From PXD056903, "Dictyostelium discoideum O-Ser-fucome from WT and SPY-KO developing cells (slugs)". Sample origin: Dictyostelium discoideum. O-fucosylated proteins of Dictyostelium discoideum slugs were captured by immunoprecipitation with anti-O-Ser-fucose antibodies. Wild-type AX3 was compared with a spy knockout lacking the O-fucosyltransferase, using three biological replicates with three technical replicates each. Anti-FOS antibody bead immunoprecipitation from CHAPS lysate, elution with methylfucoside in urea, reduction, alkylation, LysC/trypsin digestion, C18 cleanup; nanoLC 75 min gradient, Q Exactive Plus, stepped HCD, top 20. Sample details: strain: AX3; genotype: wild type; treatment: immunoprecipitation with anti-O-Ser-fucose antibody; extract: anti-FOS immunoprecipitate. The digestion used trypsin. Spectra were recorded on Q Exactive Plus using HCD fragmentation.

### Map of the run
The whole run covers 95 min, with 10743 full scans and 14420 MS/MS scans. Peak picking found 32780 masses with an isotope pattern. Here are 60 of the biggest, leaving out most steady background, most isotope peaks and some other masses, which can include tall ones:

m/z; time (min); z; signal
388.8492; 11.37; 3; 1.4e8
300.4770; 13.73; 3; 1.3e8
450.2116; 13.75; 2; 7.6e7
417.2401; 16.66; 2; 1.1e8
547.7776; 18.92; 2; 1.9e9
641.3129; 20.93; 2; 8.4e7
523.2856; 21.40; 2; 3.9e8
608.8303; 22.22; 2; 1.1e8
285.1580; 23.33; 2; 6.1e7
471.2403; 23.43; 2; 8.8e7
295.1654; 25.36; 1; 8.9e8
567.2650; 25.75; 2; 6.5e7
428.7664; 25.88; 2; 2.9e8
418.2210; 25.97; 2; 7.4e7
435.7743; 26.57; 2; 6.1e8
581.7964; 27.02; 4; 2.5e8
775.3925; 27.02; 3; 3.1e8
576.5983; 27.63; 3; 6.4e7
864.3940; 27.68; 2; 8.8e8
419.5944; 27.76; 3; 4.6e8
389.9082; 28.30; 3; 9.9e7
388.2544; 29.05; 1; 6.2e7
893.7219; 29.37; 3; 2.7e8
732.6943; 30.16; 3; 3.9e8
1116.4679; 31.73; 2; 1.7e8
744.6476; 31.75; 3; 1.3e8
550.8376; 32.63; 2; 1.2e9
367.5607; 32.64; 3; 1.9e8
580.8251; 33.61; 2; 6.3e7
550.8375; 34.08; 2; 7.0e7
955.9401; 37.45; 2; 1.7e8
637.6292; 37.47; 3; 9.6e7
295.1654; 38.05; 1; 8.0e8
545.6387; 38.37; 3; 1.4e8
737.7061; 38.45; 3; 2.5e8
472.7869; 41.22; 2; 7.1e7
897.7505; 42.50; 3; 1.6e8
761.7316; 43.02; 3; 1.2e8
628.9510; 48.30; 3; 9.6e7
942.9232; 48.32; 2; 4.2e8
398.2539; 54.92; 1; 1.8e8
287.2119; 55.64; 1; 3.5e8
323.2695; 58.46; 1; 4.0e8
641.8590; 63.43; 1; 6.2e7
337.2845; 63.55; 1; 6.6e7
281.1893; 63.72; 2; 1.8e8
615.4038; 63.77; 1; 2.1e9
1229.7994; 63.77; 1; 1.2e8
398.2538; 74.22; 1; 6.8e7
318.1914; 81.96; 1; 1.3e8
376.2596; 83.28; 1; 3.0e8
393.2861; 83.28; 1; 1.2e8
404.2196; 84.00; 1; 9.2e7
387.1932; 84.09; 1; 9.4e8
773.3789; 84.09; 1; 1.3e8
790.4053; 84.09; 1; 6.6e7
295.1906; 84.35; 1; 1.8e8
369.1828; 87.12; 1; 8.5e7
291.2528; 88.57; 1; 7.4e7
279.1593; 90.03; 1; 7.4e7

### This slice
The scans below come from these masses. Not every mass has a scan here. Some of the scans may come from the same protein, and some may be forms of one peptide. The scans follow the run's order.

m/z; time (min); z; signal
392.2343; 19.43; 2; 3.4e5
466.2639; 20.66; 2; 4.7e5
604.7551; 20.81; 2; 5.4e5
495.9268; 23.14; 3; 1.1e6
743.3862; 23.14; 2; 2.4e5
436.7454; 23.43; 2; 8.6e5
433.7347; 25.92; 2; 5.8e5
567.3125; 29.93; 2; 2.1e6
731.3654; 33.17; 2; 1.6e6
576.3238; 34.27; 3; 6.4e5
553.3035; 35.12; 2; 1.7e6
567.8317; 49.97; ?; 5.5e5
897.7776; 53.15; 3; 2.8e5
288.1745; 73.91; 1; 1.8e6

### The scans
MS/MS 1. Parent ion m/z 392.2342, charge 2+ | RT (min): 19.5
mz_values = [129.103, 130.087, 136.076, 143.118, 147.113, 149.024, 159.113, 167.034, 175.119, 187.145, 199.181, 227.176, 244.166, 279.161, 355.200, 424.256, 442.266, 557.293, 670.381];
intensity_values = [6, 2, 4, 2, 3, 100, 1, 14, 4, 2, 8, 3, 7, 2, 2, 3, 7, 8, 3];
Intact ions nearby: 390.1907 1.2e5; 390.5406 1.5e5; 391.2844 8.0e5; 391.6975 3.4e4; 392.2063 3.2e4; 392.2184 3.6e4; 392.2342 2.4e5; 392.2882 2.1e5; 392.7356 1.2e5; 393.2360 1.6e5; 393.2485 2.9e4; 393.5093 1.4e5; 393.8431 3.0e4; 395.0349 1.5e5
Ranking:
1. IIDPTPK	firm
Explained peaks: 199.181 (a2) | 557.293 (y5) | 244.166 (y2) | 442.266 (y4) | 129.103 (y1-H2O) | 670.381 (y6) | 424.256 (y4-H2O) | 227.176 (b2) | 147.113 (y1) | 130.087 (y1-NH3)

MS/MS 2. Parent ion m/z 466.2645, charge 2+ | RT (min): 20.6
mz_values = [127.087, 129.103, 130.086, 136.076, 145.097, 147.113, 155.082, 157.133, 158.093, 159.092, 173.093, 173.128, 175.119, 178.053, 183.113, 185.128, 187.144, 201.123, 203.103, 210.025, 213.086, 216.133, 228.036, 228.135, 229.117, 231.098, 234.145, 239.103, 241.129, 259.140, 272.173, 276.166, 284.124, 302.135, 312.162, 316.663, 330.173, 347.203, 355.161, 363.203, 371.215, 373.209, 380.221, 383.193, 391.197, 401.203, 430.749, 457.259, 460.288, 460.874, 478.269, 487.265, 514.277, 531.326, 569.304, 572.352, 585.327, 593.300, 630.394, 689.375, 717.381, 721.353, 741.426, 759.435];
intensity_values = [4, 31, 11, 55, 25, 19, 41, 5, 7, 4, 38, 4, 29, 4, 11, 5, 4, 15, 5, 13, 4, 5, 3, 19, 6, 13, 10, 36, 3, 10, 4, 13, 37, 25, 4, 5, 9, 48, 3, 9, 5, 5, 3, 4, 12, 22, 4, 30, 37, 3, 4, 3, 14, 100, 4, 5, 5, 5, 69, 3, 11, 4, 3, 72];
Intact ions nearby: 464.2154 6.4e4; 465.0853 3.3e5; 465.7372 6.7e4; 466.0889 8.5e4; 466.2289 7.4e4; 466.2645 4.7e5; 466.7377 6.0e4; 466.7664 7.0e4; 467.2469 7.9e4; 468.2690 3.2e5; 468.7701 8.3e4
Ranking:
1. ATEVALATR	firm
Explained peaks: 531.326 (y5) | 759.435 (y7) | 630.394 (y6) | 347.203 (y3) | 155.082 (b2-H2O) | 173.093 (b2) | 284.124 (b3-H2O) | 460.288 (y4) | 457.259 (precursor-H2O++) | 175.119 (y1) | 145.097 (a2) | 302.135 (b3) | 401.203 (b4) | 201.123 (int EV-CO) | 231.098 (int TE) | 276.166 (y2) | 259.140 (y2-NH3) | 330.173 (y3-NH3) | 158.093 (y1-NH3) | 229.117 (int EV) | 157.133 (int AL-CO) | 203.103 (int TE-CO) | 185.128 (int AL) | 373.209 (a4) | 585.327 (b6) | 371.215 (y7-H2O++) | 430.749 (y8++) | 383.193 (b4-H2O) | 213.086 (int TE-H2O) | 380.221 (y7++) | 741.426 (y7-H2O)

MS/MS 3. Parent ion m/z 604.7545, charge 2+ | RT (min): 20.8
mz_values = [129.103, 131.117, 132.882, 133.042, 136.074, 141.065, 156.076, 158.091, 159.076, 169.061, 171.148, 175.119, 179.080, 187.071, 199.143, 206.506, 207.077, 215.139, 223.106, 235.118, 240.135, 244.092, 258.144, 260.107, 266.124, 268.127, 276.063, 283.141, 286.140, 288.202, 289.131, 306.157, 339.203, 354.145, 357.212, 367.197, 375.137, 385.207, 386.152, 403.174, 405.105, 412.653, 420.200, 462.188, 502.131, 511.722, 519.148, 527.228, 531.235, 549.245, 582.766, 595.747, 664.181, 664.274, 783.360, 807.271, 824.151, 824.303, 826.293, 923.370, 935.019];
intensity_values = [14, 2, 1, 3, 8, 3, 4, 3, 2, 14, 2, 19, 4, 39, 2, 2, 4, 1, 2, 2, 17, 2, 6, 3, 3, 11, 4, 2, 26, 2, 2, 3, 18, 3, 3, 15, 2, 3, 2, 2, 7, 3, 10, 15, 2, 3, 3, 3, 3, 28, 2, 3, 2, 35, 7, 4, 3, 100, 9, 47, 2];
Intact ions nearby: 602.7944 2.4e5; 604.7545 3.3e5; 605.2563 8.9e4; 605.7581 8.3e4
Ranking:
1. EGVVC(cam)DENMR	firm
Explained peaks: 824.303 (y6) | 923.370 (y7) | 187.071 (b2) | 664.274 (y5) | 549.245 (y4) | 286.140 (b3) | 175.119 (y1) | 462.188 (y7++) | 367.197 (b4-H2O) | 169.061 (b2-H2O) | 268.127 (b3-H2O) | 420.200 (y3) | 405.105 (int C(cam)DE) | 258.144 (a3) | 276.063 (int C(cam)D) | 807.271 (y6-NH3) | 527.228 (b5-H2O) | 511.722 (y8++) | 306.157 (y2) | 412.653 (y6++) | 158.091 (y1-NH3) | 595.747 (precursor-H2O++) | 133.042 (C(cam) immonium) | 519.148 (int C(cam)DEN) | 531.235 (y4-H2O) | 260.107 (int VC(cam)) | 357.212 (a4) | 385.207 (b4) | 171.148 (int VV-CO) | 403.174 (y3-NH3) | 289.131 (y2-NH3) | 159.076 (a2) | 244.092 (int EN) | 199.143 (int VV)

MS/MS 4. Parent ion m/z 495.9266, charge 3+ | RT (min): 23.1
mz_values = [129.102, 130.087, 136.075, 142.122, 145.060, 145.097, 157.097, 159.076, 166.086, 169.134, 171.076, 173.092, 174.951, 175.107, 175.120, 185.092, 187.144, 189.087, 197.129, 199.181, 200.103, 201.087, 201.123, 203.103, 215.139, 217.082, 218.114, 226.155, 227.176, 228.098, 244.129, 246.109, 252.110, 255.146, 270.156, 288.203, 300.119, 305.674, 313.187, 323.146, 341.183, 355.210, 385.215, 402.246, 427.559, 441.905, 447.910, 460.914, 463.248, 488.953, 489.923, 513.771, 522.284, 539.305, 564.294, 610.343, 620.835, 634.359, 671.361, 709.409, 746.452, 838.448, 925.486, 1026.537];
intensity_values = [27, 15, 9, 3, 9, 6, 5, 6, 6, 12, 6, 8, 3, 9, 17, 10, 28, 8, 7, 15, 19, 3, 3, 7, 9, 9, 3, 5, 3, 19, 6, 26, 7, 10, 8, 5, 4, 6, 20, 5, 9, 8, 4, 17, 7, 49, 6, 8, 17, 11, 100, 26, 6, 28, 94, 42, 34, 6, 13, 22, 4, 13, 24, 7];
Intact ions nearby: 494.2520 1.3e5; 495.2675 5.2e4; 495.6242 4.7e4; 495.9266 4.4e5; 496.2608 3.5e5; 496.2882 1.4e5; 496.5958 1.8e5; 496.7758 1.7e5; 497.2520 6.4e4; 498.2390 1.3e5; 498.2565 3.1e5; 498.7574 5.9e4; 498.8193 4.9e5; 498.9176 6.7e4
Ranking:
1. SGTITTSEVAHNIR	firm
Explained peaks: 489.923 (precursor-H2O+++) | 564.294 (y10++) | 610.343 (y5) | 620.835 (y11++) | 187.144 (int TI-CO) | 539.305 (y4) | 246.109 (b3) | 513.771 (y9++) | 925.486 (y8) | 709.409 (y6) | 228.098 (b3-H2O) | 402.246 (y3) | 175.120 (y1) | 463.248 (y8++) | 671.361 (y12++) | 838.448 (y7) | 185.092 (int TT-H2O) | 341.183 (b4-H2O) | 145.060 (b2) | 215.139 (int TI) | 217.082 (int SE) | 175.107 (int TT-CO) | 270.156 (y4++) | 355.210 (y6++) | 189.087 (int TS) | 203.103 (int TT) | 1026.537 (y9) | 197.129 (int TI-H2O) | 252.110 (int HN) | 447.910 (y12+++) | 305.674 (y5++) | 159.076 (int GT) | 522.284 (y4-NH3) | 171.076 (int TS-H2O) | 288.203 (y2) | 323.146 (int AHN) | 385.215 (y3-NH3) | 218.114 (a3)

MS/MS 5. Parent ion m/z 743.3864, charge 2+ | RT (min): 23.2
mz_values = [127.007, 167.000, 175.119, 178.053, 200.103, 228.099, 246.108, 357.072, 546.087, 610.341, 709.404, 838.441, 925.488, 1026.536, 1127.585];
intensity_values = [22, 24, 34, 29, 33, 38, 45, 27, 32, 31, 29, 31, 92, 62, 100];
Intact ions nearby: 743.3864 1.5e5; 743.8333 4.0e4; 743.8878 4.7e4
The same neutral mass as scan 4, at another charge and at about the same time. Shared peaks include scan 4's b3, y1, y5, y6, y7, y8 and y9.
Ranking:
1. SGTITTSEVAHNIR	firm
Explained peaks: 1127.585 (y10) | 925.488 (y8) | 1026.536 (y9) | 246.108 (b3) | 228.099 (b3-H2O) | 175.119 (y1) | 838.441 (y7) | 610.341 (y5) | 709.404 (y6)

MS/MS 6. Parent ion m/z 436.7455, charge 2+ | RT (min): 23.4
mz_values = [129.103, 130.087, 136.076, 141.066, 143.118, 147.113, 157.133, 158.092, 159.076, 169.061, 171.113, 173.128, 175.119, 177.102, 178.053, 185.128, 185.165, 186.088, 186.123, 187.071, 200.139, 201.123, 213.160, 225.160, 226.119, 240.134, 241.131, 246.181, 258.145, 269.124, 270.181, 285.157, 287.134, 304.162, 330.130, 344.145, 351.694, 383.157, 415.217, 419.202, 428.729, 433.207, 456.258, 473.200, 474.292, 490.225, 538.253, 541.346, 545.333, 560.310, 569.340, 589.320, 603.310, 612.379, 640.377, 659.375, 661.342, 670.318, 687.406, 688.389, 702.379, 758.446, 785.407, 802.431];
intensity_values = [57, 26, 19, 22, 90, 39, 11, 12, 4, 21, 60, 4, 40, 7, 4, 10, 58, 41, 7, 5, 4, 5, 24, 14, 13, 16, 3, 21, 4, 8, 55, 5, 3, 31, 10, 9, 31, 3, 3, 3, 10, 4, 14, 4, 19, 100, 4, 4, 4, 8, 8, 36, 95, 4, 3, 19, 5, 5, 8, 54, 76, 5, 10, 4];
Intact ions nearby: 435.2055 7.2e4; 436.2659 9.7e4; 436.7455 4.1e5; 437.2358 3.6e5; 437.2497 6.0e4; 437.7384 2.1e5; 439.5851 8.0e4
Ranking:
1. GIVIGEER	firm
Explained peaks: 490.225 (y4) | 603.310 (y5) | 143.118 (a2) | 702.379 (y6) | 171.113 (b2) | 185.165 (int IV-CO) | 270.181 (b3) | 175.119 (y1) | 304.162 (y2) | 351.694 (y6++) | 213.160 (int IV) | 169.061 (int GE-H2O) | 158.092 (y1-NH3) | 187.071 (int GE) | 473.200 (y4-NH3) | 159.076 (int GE-CO) | 433.207 (y3) | 287.134 (y2-NH3)
Another precursor seems to contribute: ANVDDIVK/2 at m/z 437.24, with 147.113 (y1) | 186.088 (b2) | 246.181 (y2) | 285.157 (b3) | 474.292 (y4) | 589.320 (y5) | 688.389 (y6) | 802.431 (y7)

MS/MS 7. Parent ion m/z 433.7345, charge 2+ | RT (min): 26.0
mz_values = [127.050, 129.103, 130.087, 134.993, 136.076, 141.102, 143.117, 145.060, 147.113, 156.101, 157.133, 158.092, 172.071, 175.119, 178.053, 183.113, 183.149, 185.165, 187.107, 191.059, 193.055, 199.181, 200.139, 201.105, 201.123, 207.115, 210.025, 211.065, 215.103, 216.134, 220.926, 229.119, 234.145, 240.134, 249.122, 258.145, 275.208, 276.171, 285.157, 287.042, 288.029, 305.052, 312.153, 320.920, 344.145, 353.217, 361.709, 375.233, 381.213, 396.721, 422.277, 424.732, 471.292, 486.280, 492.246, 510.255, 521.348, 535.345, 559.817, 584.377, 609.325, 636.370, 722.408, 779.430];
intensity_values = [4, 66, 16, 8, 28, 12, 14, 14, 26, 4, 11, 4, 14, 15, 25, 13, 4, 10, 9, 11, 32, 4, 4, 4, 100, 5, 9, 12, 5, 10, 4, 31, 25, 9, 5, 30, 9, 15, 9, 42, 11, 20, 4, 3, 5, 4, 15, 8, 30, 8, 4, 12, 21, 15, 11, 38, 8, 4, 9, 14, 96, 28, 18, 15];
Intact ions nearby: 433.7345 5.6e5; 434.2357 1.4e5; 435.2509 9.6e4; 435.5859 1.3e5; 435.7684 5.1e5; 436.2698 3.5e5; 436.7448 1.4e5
Ranking:
1. SGIVEFSK	firm
Explained peaks: 609.325 (y5) | 129.103 (y1-H2O) | 510.255 (y4) | 258.145 (b3) | 381.213 (y3) | 147.113 (y1) | 234.145 (y2) | 722.408 (y6) | 130.087 (y1-NH3) | 361.709 (y6++) | 779.430 (y7) | 145.060 (b2) | 424.732 (precursor-H2O++) | 492.246 (y4-H2O) | 216.134 (y2-H2O) | 240.134 (b3-H2O) | 127.050 (b2-H2O)

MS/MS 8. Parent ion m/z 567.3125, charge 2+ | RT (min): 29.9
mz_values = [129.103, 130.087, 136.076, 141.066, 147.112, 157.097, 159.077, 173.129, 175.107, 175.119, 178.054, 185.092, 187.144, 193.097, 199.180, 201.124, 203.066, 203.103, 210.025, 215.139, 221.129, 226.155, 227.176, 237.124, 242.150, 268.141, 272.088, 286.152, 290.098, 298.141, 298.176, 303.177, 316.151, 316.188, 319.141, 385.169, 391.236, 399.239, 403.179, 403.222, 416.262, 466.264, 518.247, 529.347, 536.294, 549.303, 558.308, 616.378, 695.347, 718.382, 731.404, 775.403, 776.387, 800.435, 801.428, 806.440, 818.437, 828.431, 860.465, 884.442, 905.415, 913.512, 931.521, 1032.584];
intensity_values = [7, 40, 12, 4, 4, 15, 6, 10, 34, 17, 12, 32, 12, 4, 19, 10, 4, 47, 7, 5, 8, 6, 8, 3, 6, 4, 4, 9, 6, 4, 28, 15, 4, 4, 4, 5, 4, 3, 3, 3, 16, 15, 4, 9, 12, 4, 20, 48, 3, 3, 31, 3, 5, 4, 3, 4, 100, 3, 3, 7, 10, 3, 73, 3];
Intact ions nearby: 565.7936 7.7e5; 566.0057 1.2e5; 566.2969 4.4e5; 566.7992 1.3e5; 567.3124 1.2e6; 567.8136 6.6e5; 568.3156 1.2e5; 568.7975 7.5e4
Ranking:
1. TTLSDSLIQR	firm
Explained peaks: 818.437 (y7) | 931.521 (y8) | 616.378 (y5) | 203.103 (b2) | 175.107 (a2) | 185.092 (b2-H2O) | 731.404 (y6) | 298.176 (b3-H2O) | 558.308 (precursor-H2O++) | 199.180 (int LI-CO) | 175.119 (y1) | 416.262 (y3) | 303.177 (y2) | 466.264 (y8++) | 187.144 (int TL-CO) | 173.129 (int LS-CO) | 201.124 (int LS) | 286.152 (y2-NH3) | 529.347 (y4) | 227.176 (int LI) | 290.098 (int SDS) | 242.150 (int IQ) | 215.139 (int TL) | 316.188 (b3) | 316.151 (int LSD) | 272.088 (int SDS-H2O) | 298.141 (int LSD-H2O) | 203.066 (int SD) | 518.247 (b5) | 913.512 (y8-H2O) | 403.222 (b4) | 399.239 (y3-NH3)

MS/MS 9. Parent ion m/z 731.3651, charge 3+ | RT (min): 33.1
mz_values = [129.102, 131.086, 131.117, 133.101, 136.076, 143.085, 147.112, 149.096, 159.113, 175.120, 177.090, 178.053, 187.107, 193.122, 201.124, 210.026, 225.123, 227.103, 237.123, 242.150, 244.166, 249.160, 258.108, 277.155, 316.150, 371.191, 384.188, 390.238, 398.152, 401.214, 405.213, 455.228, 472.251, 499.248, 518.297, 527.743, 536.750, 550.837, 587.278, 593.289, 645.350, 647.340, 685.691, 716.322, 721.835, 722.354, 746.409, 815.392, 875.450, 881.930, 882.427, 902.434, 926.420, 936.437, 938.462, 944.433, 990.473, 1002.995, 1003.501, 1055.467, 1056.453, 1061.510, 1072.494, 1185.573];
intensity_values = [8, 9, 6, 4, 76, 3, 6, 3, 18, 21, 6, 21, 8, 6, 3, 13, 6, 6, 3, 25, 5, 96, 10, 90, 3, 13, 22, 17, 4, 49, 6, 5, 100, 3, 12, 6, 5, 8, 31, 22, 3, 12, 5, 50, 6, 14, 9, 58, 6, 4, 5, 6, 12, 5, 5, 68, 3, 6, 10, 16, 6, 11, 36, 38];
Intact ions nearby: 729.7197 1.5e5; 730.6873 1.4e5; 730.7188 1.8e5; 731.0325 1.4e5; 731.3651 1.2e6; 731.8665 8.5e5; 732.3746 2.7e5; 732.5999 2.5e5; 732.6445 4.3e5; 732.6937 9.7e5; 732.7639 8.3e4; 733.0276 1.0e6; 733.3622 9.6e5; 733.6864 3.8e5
Ranking:
1. ASPISMELQDLIEAGSDISSK at M+1	speculative
Explained peaks: 716.322 (b7) | 1185.573 (b11) | 1072.494 (b10) | 587.278 (b6) | 1055.467 (b10-NH3) | 129.102 (y1-H2O) | 147.112 (y1)

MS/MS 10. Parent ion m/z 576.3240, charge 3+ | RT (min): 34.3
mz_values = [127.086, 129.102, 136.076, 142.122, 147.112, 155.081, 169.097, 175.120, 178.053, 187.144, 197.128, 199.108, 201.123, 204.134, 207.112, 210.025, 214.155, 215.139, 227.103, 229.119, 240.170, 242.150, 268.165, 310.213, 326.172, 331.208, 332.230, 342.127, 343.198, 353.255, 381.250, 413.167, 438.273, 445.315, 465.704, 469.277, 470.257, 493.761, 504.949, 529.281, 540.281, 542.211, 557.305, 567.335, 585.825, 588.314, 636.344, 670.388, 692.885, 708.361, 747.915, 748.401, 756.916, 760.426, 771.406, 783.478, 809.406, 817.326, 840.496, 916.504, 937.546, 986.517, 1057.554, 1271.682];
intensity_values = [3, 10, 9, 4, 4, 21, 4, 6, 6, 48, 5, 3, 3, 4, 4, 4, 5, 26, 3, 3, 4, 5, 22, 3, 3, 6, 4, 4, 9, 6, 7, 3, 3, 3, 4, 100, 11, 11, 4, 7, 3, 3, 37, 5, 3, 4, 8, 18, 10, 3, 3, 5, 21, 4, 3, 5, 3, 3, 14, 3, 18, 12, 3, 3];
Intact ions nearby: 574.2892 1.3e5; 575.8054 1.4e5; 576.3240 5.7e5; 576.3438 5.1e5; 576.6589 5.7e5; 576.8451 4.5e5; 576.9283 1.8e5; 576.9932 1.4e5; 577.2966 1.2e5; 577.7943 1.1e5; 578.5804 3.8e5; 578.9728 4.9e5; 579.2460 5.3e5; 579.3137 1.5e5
Ranking:
1. TLQITLAPEDAEIKGK	firm
Explained peaks: 187.144 (a2) | 215.139 (b2) | 756.916 (y14++) | 986.517 (y9) | 493.761 (y9++) | 129.102 (y1-H2O) | 692.885 (y13++) | 343.198 (b3) | 636.344 (y12++) | 529.281 (y10++) | 748.401 (y14-NH3++) | 197.128 (b2-H2O) | 342.127 (int PED) | 147.112 (y1) | 204.134 (y2) | 332.230 (y3) | 504.949 (y14+++) | 760.426 (y7) | 542.211 (int PEDAE) | 326.172 (b3-NH3) | 585.825 (y11++) | 445.315 (y4) | 1271.682 (y12) | 438.273 (b4-H2O) | 413.167 (int APED) | 747.915 (y14-H2O++) | 1057.554 (y10)
Another precursor seems to contribute: LTPGILPEGVR/2 at m/z 576.34, with 175.120 (y1) | 331.208 (y3) | 557.305 (y5) | 670.388 (y6) | 783.478 (y7) | 840.496 (y8) | 937.546 (y9)

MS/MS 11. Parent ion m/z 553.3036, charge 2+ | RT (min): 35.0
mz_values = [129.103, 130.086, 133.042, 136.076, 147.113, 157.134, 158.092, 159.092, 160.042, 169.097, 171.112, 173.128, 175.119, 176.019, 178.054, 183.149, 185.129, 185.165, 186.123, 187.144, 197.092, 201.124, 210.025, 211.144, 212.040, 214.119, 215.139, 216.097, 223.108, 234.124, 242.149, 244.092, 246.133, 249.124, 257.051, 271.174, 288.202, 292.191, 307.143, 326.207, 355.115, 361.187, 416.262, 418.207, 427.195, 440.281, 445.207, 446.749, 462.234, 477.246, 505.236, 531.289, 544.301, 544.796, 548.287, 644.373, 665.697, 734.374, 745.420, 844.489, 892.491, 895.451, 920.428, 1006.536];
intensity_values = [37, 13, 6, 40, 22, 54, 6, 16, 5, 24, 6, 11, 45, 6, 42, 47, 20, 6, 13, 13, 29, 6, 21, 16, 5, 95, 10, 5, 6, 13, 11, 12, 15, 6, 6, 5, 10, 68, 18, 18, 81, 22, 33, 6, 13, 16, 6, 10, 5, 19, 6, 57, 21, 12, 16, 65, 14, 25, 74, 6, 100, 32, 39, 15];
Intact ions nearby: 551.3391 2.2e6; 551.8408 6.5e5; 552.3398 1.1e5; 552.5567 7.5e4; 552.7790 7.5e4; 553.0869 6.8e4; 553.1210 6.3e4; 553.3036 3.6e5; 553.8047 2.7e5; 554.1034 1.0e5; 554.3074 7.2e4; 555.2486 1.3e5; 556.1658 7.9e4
Ranking:
1. VNFTIDQIR	firm
Explained peaks: 892.491 (y7) | 214.119 (b2) | 745.420 (y6) | 644.373 (y5) | 531.289 (y4) | 175.119 (y1) | 416.262 (y3) | 197.092 (b2-NH3) | 361.187 (b3) | 544.301 (precursor-H2O++) | 1006.536 (y8) | 186.123 (a2) | 187.144 (int TI-CO) | 544.796 (precursor-NH3++) | 244.092 (int DQ) | 288.202 (y2) | 446.749 (y7++) | 215.139 (int TI) | 249.124 (int FT) | 445.207 (b4-NH3) | 158.092 (y1-NH3) | 271.174 (y2-NH3) | 216.097 (int DQ-CO) | 462.234 (b4)
Another precursor seems to contribute: ALGEWAGLC(cam)K/2 at m/z 552.78, with 147.113 (y1) | 185.129 (b2) | 242.149 (b3) | 307.143 (y2) | 477.246 (y4) | 548.287 (y5) | 920.428 (y8)

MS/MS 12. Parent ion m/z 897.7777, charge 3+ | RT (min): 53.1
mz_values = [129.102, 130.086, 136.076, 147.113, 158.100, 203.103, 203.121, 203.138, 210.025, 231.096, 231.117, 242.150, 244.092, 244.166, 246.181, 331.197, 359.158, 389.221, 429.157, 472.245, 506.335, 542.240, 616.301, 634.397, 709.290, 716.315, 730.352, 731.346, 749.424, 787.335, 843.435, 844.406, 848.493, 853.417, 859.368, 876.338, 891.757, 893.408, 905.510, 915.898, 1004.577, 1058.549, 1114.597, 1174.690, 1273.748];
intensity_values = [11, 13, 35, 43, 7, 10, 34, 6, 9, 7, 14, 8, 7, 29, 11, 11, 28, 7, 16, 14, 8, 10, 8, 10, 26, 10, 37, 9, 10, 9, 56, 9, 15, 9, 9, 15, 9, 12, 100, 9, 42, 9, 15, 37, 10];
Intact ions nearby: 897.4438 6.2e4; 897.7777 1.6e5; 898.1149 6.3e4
Ranking:
1. TEQIEDC(cam)PC(cam)GNIVGLVGVDQFLVK at M+1	firm
Explained peaks: 905.510 (y8) | 147.113 (y1) | 1004.577 (y9) | 1174.690 (y11) | 359.158 (b3) | 429.157 (int PC(cam)GN) | 848.493 (y7) | 876.338 (b7) | 472.245 (b4) | 130.086 (y1-NH3) | 129.102 (y1-H2O) | 246.181 (y2) | 716.315 (b6) | 634.397 (y5) | 203.103 (a2) | 1273.748 (y12) | 749.424 (y6) | 542.240 (int PC(cam)GNI) | 891.757 (precursor-NH3+++) | 242.150 (int QI) | 506.335 (y4) | 231.096 (b2) | 244.092 (int DQ) | 389.221 (int QFL)

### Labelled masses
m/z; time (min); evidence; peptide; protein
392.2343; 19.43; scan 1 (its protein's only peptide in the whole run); IIDPTPK; mcee (rests on one peptide)
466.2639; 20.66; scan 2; ATEVALATR; efbA
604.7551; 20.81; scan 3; EGVVC(cam)DENMR; efbA
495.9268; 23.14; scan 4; SGTITTSEVAHNIR; efbA
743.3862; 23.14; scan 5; SGTITTSEVAHNIR; efbA
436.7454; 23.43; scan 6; GIVIGEER; efbA
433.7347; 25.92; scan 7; SGIVEFSK; purH
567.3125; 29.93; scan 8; TTLSDSLIQR; efbA
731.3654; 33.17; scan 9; ASPISMELQDLIEAGSDISSK at M+1 (only a guess); efbA, if the peptide is right
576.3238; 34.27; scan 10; TLQITLAPEDAEIKGK; efbA
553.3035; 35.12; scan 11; VNFTIDQIR; efbA
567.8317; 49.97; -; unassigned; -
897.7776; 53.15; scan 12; TEQIEDC(cam)PC(cam)GNIVGLVGVDQFLVK at M+1; efbA
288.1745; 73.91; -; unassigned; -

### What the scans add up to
- Scans 2, 3, 4, 5, 6, 8, 10, 11 and 12: 8 peptides of Elongation factor 2 (efbA, P15112). These scans cover residues 2-10, 33-42, 300-315, 440-477, 672-681, 751-758 and 812-820 of its 839 residues. Scan 9 may belong here too.